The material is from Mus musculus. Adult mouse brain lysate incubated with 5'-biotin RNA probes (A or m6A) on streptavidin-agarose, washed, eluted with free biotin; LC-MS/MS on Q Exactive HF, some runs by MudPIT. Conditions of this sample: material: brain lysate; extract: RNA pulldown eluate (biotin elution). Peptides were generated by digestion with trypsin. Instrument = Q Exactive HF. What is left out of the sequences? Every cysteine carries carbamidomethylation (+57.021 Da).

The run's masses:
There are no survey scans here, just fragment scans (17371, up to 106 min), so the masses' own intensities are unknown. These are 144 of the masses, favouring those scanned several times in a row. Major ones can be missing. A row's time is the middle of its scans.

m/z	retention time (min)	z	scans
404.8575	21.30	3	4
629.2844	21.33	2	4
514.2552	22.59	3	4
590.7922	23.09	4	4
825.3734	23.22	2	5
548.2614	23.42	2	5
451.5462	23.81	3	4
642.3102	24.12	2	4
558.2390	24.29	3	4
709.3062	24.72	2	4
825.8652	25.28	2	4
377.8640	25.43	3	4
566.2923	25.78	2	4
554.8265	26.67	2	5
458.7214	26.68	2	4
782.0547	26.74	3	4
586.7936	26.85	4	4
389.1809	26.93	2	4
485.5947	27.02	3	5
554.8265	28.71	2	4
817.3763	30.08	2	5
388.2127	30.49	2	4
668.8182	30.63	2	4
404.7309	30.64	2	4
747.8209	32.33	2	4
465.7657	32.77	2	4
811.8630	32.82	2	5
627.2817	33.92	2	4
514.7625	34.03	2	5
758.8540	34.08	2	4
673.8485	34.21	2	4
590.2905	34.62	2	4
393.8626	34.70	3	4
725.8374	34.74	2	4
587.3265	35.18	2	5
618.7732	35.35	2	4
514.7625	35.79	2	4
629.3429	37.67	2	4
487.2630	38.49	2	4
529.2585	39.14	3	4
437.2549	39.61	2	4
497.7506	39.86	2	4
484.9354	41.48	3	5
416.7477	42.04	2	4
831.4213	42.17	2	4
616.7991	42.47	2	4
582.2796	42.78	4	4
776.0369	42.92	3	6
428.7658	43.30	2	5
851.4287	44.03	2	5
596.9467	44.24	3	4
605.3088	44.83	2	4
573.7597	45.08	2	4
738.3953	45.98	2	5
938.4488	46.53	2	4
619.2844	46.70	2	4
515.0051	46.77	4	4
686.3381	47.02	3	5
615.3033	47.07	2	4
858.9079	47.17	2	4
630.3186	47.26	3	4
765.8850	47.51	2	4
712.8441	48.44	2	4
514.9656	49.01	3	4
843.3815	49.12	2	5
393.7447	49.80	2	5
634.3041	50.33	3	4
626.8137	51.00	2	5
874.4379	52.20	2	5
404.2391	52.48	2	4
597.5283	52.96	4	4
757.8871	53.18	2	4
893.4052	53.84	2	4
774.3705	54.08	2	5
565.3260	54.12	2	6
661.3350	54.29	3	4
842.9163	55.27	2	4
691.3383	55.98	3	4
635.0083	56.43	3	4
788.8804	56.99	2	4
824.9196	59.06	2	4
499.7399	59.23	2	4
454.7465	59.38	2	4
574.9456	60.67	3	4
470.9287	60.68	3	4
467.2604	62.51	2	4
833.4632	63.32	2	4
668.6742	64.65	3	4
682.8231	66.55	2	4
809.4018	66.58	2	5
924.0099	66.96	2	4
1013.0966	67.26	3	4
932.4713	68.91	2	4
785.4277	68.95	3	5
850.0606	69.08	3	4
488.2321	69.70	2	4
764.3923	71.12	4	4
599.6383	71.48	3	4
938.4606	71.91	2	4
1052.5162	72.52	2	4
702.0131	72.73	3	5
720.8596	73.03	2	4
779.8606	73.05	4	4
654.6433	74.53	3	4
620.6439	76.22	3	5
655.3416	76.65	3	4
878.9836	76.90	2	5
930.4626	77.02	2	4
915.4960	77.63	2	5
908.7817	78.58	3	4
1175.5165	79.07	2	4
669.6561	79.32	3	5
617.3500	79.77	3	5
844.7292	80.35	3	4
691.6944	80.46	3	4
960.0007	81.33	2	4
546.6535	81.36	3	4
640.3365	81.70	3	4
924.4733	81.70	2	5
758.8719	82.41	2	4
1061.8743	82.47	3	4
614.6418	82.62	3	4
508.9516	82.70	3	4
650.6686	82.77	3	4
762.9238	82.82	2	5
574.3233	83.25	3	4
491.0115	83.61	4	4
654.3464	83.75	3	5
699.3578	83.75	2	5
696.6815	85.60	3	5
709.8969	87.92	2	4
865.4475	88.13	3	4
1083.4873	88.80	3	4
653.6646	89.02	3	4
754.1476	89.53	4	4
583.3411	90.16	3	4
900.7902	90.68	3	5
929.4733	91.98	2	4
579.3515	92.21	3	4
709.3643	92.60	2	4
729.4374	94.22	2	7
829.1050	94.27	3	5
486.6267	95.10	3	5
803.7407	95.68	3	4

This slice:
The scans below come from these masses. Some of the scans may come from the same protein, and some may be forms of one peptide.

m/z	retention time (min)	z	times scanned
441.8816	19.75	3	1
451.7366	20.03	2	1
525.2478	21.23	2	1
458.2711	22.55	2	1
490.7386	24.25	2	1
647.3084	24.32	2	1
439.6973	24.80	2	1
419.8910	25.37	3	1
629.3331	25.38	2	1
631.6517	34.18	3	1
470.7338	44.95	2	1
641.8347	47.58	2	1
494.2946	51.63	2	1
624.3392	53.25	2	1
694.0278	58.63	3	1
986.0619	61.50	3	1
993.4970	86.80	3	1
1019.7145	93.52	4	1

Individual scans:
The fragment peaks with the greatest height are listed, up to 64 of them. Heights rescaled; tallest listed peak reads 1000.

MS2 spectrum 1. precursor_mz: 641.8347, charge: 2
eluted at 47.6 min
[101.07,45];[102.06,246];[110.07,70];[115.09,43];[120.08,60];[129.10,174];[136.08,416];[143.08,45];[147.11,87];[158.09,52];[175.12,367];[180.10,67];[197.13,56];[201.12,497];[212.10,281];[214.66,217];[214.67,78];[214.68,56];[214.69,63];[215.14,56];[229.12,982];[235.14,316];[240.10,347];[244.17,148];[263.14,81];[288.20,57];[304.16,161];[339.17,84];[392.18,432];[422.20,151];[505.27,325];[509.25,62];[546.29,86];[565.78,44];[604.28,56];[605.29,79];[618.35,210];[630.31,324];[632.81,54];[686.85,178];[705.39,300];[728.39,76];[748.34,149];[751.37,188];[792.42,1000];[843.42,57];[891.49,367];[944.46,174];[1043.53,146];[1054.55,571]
Peptide matches: {"VEYVSSLGSSVR": "high"}
Protein: Rho GTPase-activating protein 32 (Arhgap32, Q811P8)
Marked peaks: 102.06 = imm E, 136.08 = imm Y, 158.09 = y1-NH3, 175.12 = y1, 201.12 = a2, 229.12 = b2, 235.14 = int. YV-CO, 263.14 = int. YV, 392.18 = b3, 505.27 = y5, 618.35 = y6, 705.39 = y7, 792.42 = y8, 891.49 = y9, 1054.55 = y10

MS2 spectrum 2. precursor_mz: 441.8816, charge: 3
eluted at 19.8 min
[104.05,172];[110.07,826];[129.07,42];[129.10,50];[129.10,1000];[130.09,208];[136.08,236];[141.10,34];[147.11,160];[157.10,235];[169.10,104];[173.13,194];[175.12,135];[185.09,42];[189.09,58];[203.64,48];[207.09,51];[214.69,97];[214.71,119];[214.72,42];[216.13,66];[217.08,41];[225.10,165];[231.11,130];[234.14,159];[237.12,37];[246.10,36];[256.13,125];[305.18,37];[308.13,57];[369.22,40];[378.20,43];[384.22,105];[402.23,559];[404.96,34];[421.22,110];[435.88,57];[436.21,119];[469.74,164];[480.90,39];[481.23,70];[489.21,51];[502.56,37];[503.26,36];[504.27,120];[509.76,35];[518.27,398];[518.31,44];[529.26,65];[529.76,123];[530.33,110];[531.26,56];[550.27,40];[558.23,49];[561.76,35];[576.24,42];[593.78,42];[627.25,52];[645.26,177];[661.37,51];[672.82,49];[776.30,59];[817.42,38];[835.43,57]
Peptide matches: {"HSTYSSMKPASK": "high"}
Protein: Cytospin-B (Specc1, Q5SXY1)
Marked peaks: 104.05 = imm M, 110.07 = imm H, 129.10 = y1-H2O, 130.09 = y1-NH3, 136.08 = imm Y, 141.10 = int. PA-CO, 147.11 = y1, 169.10 = int. PA, 189.09 = int. ST, 207.09 = b2-H2O, 216.13 = y2-H2O, 225.10 = b2, 234.14 = y2, 256.13 = int. PAS, 305.18 = y3, 308.13 = b3-H2O, 384.22 = y4-H2O, 402.23 = y4, 435.88 = precursor-H2O 3+, 489.21 = b4, 530.33 = y5, 550.27 = y10 2+, 558.23 = b5-H2O, 576.24 = b5, 593.78 = y11 2+, 645.26 = b6-H2O, 661.37 = y6, 776.30 = b7-H2O, 817.42 = y8-H2O, 835.43 = y8

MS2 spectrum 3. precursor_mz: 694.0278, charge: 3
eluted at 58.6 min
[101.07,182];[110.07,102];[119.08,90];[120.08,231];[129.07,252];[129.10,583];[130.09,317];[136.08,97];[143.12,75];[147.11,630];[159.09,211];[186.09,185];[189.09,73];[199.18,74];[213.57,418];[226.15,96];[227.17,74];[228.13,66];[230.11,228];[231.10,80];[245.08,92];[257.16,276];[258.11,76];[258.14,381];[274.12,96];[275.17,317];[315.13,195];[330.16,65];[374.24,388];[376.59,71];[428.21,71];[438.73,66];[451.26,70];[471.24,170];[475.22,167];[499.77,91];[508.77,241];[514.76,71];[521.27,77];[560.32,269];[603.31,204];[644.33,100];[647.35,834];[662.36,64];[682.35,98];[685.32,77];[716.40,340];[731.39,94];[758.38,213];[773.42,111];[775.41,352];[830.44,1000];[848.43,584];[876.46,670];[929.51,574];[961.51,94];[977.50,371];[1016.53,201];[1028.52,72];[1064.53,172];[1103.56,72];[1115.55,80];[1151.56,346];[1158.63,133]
Peptide matches: {"KPTEFIGGVSSTTQSWVQK": "high"}
Protein: Band 4.1-like protein 3 (Epb41l3, Q9WV92)
Marked peaks: 101.07 = imm Q, 120.08 = imm F, 129.10 = y1-H2O, 130.09 = y1-NH3, 147.11 = y1, 159.09 = imm W, 189.09 = int. ST, 226.15 = b2, 228.13 = int. VQ, 230.11 = int. TQ, 231.10 = int. TE, 257.16 = y2-H2O, 258.14 = y2-NH3, 274.12 = int. SW, 275.17 = y2, 374.24 = y3, 438.73 = y7 2+, 475.22 = int. PTEF, 499.77 = b10-H2O 2+, 508.77 = b10 2+, 560.32 = y4, 603.31 = b5, 644.33 = b13-H2O 2+, 647.35 = y5, 716.40 = b6, 758.38 = y6-NH3, 773.42 = b7, 775.41 = y6, 830.44 = b8, 876.46 = y7, 929.51 = b9, 977.50 = y8, 1016.53 = b10, 1064.53 = y9, 1103.56 = b11, 1151.56 = y10

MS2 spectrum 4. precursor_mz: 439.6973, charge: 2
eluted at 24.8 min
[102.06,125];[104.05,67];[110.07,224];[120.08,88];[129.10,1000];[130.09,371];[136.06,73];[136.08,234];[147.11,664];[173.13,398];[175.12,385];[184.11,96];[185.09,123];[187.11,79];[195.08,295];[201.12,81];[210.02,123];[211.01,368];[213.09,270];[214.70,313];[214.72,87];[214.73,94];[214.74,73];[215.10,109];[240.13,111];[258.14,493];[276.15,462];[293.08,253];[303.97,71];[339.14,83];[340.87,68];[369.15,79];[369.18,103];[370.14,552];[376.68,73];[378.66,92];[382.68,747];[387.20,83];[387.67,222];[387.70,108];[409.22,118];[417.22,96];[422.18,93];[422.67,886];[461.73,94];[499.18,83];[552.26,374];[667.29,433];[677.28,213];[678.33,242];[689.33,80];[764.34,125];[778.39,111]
Peptide matches: {"NPDFEEK": "high"}
Protein: Phospholipase DDHD1 (Ddhd1, Q80YA3)
Marked peaks: 102.06 = imm E, 120.08 = imm F, 129.10 = y1-H2O, 130.09 = y1-NH3, 147.11 = y1, 184.11 = a2, 195.08 = b2-NH3, 258.14 = y2-H2O, 276.15 = y2, 382.68 = y6 2+, 552.26 = y4, 667.29 = y5, 764.34 = y6

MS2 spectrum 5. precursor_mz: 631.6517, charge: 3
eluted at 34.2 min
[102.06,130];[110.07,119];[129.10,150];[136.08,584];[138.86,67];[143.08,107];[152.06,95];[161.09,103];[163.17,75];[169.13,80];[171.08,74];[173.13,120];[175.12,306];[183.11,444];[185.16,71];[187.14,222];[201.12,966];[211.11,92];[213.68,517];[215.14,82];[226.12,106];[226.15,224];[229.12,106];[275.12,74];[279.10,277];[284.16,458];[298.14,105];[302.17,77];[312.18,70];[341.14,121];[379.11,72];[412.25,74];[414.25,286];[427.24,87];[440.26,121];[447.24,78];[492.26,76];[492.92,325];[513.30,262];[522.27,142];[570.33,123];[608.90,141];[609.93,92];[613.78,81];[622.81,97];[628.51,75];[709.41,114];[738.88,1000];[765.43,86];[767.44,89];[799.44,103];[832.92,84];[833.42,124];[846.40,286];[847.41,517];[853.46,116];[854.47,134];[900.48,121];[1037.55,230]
Peptide matches: {"EVSTPQDVHTTQGVPAAR": "fairly high"}
Protein: Intermembrane lipid transfer protein VPS13C (Vps13c, Q8BX70)
Marked peaks: 102.06 = a1, 110.07 = imm H, 175.12 = y1, 201.12 = a2, 211.11 = b2-H2O, 229.12 = b2, 298.14 = b3-H2O, 341.14 = int. PQD, 414.25 = y4, 570.33 = y6, 738.88 = y14 2+, 799.44 = y8, 832.92 = y16 2+, 833.42 = y16 2+ M+1, 900.48 = y9, 1037.55 = y10

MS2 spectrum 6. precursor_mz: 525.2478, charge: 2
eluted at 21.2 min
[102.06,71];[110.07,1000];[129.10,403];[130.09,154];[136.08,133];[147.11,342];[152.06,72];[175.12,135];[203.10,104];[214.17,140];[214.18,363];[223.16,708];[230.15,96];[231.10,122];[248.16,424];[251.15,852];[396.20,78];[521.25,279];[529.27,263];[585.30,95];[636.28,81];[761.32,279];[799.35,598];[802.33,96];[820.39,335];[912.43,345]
Peptide matches: {"HLYDSGETK": "high"}
Protein: [F-actin]-monooxygenase MICAL3 (Mical3, Q8CJ19)
Marked peaks: 102.06 = imm E, 110.07 = imm H, 129.10 = y1-H2O, 130.09 = y1-NH3, 136.08 = imm Y, 147.11 = y1, 203.10 = int. ET-CO, 223.16 = a2, 230.15 = y2-H2O, 231.10 = int. ET, 248.16 = y2, 251.15 = b2, 396.20 = b3-H2O, 521.25 = y5, 636.28 = y6, 799.35 = y7, 802.33 = b7, 912.43 = y8

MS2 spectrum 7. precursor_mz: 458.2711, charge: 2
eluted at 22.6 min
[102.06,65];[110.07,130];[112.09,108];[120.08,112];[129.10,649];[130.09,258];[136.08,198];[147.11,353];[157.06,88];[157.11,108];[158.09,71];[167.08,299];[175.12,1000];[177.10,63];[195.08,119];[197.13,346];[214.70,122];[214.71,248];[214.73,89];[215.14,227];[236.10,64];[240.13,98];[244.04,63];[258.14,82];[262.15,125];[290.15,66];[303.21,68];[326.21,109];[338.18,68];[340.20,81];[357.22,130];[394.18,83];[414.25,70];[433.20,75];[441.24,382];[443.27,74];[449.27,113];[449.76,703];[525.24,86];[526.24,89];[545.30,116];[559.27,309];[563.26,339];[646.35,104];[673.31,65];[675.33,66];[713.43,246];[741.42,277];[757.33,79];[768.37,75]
Peptide matches: {"RLSTSPVR": "low"}
Protein: Band 4.1-like protein 3 (Epb41l3, Q9WV92), if the peptide is right
Marked peaks: 112.09 = imm R-NH3, 157.11 = y1-H2O, 158.09 = y1-NH3, 175.12 = y1, 340.20 = b3-NH3, 357.22 = b3, 441.24 = b4-NH3, 449.27 = precursor-H2O 2+, 449.76 = precursor-NH3 2+, 545.30 = b5, 646.35 = y6, 713.43 = a7, 741.42 = b7

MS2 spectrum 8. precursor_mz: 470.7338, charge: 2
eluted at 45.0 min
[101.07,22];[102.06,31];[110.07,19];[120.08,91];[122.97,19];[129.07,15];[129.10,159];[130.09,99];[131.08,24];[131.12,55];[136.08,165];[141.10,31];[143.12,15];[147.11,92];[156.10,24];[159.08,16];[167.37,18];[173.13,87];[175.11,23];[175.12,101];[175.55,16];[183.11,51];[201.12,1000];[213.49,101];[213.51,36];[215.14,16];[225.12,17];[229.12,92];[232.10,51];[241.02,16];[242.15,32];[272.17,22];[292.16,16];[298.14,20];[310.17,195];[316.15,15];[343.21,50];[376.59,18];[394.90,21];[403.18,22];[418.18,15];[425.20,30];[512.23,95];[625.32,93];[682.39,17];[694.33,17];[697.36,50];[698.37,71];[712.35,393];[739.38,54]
Peptide matches: {"DISLDSYK": "high"}
Protein: LEK1 (Cenpf, Q155P7)
Marked peaks: 129.10 = y1-H2O, 130.09 = y1-NH3, 136.08 = imm Y, 147.11 = y1, 201.12 = a2, 229.12 = b2, 292.16 = y2-H2O, 298.14 = b3-H2O, 310.17 = y2, 316.15 = b3, 403.18 = int. SLDS, 512.23 = y4, 625.32 = y5, 694.33 = y6-H2O, 712.35 = y6

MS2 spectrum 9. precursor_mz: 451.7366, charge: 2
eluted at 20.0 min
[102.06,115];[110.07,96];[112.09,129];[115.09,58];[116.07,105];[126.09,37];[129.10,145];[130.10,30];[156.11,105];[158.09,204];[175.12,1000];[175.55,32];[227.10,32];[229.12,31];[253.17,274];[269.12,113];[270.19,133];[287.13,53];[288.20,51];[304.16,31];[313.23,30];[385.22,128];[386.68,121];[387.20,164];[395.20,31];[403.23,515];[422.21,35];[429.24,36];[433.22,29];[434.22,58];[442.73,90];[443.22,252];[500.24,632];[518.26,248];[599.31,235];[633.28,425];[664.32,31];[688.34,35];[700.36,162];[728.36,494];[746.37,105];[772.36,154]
Peptide matches: {"IRDDDLR": "high"}
Protein: Alkaline ceramidase 1 (Acer1, Q8R4X1)
Marked peaks: 112.09 = imm R-NH3, 158.09 = y1-NH3, 175.12 = y1, 229.12 = int. DL, 253.17 = b2-NH3, 270.19 = b2, 288.20 = y2, 385.22 = b3, 386.68 = y6-NH3 2+, 395.20 = y6 2+, 403.23 = y3, 442.73 = precursor-H2O 2+, 443.22 = precursor-NH3 2+, 500.24 = b4, 518.26 = y4, 633.28 = y5, 700.36 = a6, 728.36 = b6, 772.36 = y6-NH3

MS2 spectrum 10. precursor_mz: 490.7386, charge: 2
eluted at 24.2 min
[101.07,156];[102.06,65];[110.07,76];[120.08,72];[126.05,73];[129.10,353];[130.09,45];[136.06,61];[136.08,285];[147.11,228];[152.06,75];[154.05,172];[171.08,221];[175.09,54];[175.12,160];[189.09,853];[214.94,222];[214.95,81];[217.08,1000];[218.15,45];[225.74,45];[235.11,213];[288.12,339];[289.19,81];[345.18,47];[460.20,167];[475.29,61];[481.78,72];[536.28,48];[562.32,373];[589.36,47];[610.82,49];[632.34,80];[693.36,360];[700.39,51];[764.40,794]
Peptide matches: {"SEAMSSVAAK": "high"}
Protein: NMDA receptor synaptonuclear signaling and neuronal migration factor (Nsmf, Q99NF2)
Marked peaks: 102.06 = imm E, 129.10 = y1-H2O, 130.09 = y1-NH3, 147.11 = y1, 189.09 = a2, 217.08 = b2, 218.15 = y2, 288.12 = b3, 289.19 = y3, 345.18 = int. SSVA, 475.29 = y5, 562.32 = y6, 693.36 = y7, 764.40 = y8

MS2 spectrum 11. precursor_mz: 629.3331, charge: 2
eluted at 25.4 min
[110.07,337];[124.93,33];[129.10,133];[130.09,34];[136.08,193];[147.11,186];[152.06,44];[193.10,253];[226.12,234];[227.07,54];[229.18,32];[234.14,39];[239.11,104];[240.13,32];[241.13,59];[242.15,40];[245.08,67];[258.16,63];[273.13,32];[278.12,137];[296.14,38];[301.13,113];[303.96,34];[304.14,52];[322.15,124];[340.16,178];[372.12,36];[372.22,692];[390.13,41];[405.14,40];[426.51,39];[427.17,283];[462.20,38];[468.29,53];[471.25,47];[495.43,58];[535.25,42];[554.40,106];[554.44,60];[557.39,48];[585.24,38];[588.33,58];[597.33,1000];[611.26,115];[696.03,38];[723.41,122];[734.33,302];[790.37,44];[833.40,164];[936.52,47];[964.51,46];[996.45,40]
Peptide matches: {"TRPLPGTPSGM[Oxidation]K": "fairly high"}
Protein: Cytospin-B (Specc1, Q5SXY1)
Marked peaks: 129.10 = y1-H2O, 130.09 = y1-NH3, 147.11 = y1, 241.13 = b2-NH3, 258.16 = b2, 468.29 = b4, 471.25 = y5-CH4SO, 535.25 = y5, 597.33 = precursor-CH4SO 2+, 723.41 = b7, 790.37 = y8, 936.52 = y10-CH4SO, 964.51 = b10

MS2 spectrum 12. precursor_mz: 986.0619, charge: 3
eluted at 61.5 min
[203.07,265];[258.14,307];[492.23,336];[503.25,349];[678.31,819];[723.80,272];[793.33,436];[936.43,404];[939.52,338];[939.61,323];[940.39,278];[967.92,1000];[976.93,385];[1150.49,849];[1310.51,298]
Peptide matches: {"DSSDLQSSHCTLDEACEDLDWDTEK": "fairly high"}
Protein: NMDA receptor synaptonuclear signaling and neuronal migration factor (Nsmf, Q99NF2)
Marked peaks: 203.07 = b2, 258.14 = y2-H2O, 492.23 = y4, 678.31 = y5, 723.80 = b13 2+, 793.33 = y6, 1150.49 = y9, 1310.51 = y10

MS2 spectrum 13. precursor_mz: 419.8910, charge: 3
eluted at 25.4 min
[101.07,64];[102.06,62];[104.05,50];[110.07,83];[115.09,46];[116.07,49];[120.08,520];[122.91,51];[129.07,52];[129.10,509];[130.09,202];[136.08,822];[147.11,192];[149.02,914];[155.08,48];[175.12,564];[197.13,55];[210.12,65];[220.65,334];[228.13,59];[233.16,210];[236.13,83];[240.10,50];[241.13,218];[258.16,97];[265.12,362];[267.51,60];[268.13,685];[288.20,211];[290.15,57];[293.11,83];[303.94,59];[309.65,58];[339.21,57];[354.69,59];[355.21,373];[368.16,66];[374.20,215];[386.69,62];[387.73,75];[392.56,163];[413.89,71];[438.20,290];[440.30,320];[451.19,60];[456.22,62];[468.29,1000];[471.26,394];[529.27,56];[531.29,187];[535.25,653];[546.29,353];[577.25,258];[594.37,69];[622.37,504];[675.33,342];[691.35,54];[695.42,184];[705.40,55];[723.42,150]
Same neutral mass as scan 11, at another charge and at about the same time. The peaks in common include scan 11's b2, b4, b7, y1 and y5.
Peptide matches: {"TRPLPGTPSGM[Oxidation]K": "high"}
Protein: Cytospin-B (Specc1, Q5SXY1)
Marked peaks: 104.05 = imm M, 129.10 = y1-H2O, 130.09 = y1-NH3, 147.11 = y1, 236.13 = y5-CH4SO 2+, 241.13 = b2-NH3, 258.16 = b2, 268.13 = y5 2+, 309.65 = y6-H2O 2+, 355.21 = b3, 374.20 = y4-CH4SO, 386.69 = y8-H2O 2+, 413.89 = precursor-H2O 3+, 438.20 = y4, 440.30 = a4, 468.29 = b4, 471.26 = y5-CH4SO, 535.25 = y5, 594.37 = a6, 622.37 = b6, 695.42 = a7, 705.40 = b7-H2O, 723.42 = b7

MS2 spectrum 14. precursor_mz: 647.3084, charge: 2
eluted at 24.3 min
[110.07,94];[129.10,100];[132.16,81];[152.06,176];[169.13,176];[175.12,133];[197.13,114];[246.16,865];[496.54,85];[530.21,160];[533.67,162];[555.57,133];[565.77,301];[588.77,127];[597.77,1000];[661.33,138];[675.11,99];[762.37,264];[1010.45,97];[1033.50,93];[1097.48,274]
Peptide matches: {"VPSTM[Oxidation]TGSGVDAR": "high"}
Protein: Autophagy-related protein 9A (Atg9a, Q68FE2)
Marked peaks: 169.13 = a2, 175.12 = y1, 197.13 = b2, 246.16 = y2, 565.77 = y12-CH4SO 2+, 588.77 = y12-H2O 2+, 597.77 = y12 2+, 661.33 = y7, 762.37 = y8, 1010.45 = y10, 1097.48 = y11

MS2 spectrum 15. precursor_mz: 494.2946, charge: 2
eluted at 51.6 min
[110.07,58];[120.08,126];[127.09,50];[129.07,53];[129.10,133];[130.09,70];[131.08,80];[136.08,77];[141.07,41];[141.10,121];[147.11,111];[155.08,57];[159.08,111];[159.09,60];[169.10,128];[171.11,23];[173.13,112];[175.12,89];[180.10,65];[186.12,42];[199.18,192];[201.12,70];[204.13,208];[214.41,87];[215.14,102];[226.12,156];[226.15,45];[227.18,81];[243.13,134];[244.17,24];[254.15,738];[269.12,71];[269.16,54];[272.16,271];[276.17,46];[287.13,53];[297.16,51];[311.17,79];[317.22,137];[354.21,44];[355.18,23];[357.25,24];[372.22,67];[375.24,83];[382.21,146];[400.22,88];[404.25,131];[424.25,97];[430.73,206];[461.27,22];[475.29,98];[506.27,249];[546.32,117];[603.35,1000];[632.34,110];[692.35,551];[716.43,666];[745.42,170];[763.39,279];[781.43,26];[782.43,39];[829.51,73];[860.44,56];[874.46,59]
Peptide matches: {"ASILGAASIGK": "high"}
Protein: Phospholipase DDHD1 (Ddhd1, Q80YA3)
Marked peaks: 129.10 = y1-H2O, 130.09 = y1-NH3, 131.08 = a2, 141.07 = b2-H2O, 147.11 = y1, 159.08 = b2, 171.11 = int. LG, 173.13 = int. SI-CO, 186.12 = y2-H2O, 199.18 = int. IL-CO, 201.12 = int. SI, 204.13 = y2, 227.18 = int. IL, 244.17 = a3, 254.15 = b3-H2O, 272.16 = b3, 287.13 = int. GAAS, 317.22 = y3, 404.25 = y4, 424.25 = b5-H2O, 475.29 = y5, 546.32 = y6, 603.35 = y7, 716.43 = y8, 829.51 = y9
Probable second peptide in the scan: AGPAWMVTR (2+, m/z 494.76): 129.07 = b2, 175.12 = y1, 226.12 = b3, 276.17 = y2, 297.16 = b4, 375.24 = y3, 506.27 = y4, 692.35 = y5, 763.39 = y6, 860.44 = y7

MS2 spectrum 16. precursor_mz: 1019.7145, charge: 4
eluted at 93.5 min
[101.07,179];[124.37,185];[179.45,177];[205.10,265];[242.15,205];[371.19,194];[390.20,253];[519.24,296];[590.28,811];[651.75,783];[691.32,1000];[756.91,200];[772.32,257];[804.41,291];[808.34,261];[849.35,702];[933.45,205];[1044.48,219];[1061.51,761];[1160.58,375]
Peptide matches: {"M[Oxidation]EENQHSTAEELQATLQELSDQQQMVQELTAENEK": "fairly high"}
Protein: Cytospin-B (Specc1, Q5SXY1)
Marked peaks: 101.07 = imm Q, 242.15 = int. LQ, 371.19 = int. ELQ, 390.20 = y3, 519.24 = y4, 590.28 = y5, 651.75 = b11 2+, 691.32 = y6, 772.32 = b13 2+, 804.41 = y7, 849.35 = b15-H2O 2+, 933.45 = y8, 1044.48 = y9-NH3, 1061.51 = y9, 1160.58 = y10

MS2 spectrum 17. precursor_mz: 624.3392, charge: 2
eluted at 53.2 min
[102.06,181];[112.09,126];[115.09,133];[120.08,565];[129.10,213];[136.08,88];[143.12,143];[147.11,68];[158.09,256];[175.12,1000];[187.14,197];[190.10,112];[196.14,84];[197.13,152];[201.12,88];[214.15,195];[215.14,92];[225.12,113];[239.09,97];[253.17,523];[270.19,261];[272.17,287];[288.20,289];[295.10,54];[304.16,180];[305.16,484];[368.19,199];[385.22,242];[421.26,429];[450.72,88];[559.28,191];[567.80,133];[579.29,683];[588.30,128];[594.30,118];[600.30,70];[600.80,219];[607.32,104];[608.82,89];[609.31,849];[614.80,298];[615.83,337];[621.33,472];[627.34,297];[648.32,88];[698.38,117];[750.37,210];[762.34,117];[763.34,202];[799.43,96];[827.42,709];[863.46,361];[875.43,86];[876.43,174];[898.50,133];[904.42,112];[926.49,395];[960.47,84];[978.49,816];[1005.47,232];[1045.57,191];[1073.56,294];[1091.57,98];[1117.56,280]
Peptide matches: {"IRDLEAEVFR": "high"}
Protein: Neurabin-1 (Ppp1r9a, H3BJD6)
Marked peaks: 102.06 = imm E, 112.09 = imm R-NH3, 120.08 = imm F, 158.09 = y1-NH3, 175.12 = y1, 253.17 = b2-NH3, 270.19 = b2, 305.16 = y2-NH3, 368.19 = b3-NH3, 385.22 = b3, 421.26 = y3, 559.28 = y9-NH3 2+, 567.80 = y9 2+, 615.83 = precursor-NH3 2+, 621.33 = y5, 627.34 = b5, 698.38 = b6, 750.37 = y6, 799.43 = a7, 827.42 = b7, 863.46 = y7, 898.50 = a8, 926.49 = b8, 960.47 = y8-H2O, 978.49 = y8, 1045.57 = a9, 1073.56 = b9, 1117.56 = y9-NH3

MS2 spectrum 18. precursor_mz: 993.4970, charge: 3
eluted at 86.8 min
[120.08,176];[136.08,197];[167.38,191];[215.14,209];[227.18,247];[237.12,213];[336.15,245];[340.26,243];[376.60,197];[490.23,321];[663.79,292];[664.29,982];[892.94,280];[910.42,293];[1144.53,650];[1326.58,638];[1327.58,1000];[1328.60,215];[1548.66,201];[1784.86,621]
Peptide matches: {"TYATALGQGAFLPTELSLPHPDTQIHAE": "low"}
Protein: Rho GTPase-activating protein 32 (Arhgap32, Q811P8), if the peptide is right
Marked peaks: 120.08 = imm F, 136.08 = imm Y, 237.12 = a2, 336.15 = b3, 490.23 = b5-H2O, 892.94 = y16 2+, 910.42 = y8, 1144.53 = y10, 1784.86 = y16

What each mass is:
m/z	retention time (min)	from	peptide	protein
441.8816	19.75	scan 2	HSTYSSMKPASK	Specc1
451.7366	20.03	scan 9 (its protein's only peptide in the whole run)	IRDDDLR	Acer1 (rests on one peptide)
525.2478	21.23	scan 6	HLYDSGETK	Mical3
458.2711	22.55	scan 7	RLSTSPVR (uncertain)	Epb41l3, if the peptide is right
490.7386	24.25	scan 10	SEAMSSVAAK	Nsmf
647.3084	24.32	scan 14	VPSTM[Oxidation]TGSGVDAR	Atg9a
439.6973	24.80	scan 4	NPDFEEK	Ddhd1
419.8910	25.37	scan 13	TRPLPGTPSGM[Oxidation]K	Specc1
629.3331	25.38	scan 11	TRPLPGTPSGM[Oxidation]K	Specc1
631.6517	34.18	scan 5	EVSTPQDVHTTQGVPAAR	Vps13c
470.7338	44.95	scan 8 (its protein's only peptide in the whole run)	DISLDSYK	Cenpf (rests on one peptide)
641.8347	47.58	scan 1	VEYVSSLGSSVR	Arhgap32
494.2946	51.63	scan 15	ASILGAASIGK	Ddhd1
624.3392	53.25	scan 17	IRDLEAEVFR	Ppp1r9a
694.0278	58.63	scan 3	KPTEFIGGVSSTTQSWVQK	Epb41l3
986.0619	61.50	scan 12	DSSDLQSSHCTLDEACEDLDWDTEK	Nsmf
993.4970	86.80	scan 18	TYATALGQGAFLPTELSLPHPDTQIHAE (uncertain)	Arhgap32, if the peptide is right
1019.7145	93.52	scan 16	M[Oxidation]EENQHSTAEELQATLQELSDQQQMVQELTAENEK	Specc1

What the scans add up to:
- Scans 2, 11, 13 and 16: 3 peptides of Cytospin-B (Specc1, Q5SXY1). These scans cover residues 22-33, 379-413 and 868-879 of its 1067 residues.
- Scans 4 and 15: 2 peptides of Phospholipase DDHD1 (Ddhd1, Q80YA3). These scans cover residues 168-174 and 392-402 of its 547 residues.
- Scans 10 and 12: 2 peptides of NMDA receptor synaptonuclear signaling and neuronal migration factor (Nsmf, Q99NF2). These scans cover residues 13-22 and 309-333 of its 532 residues.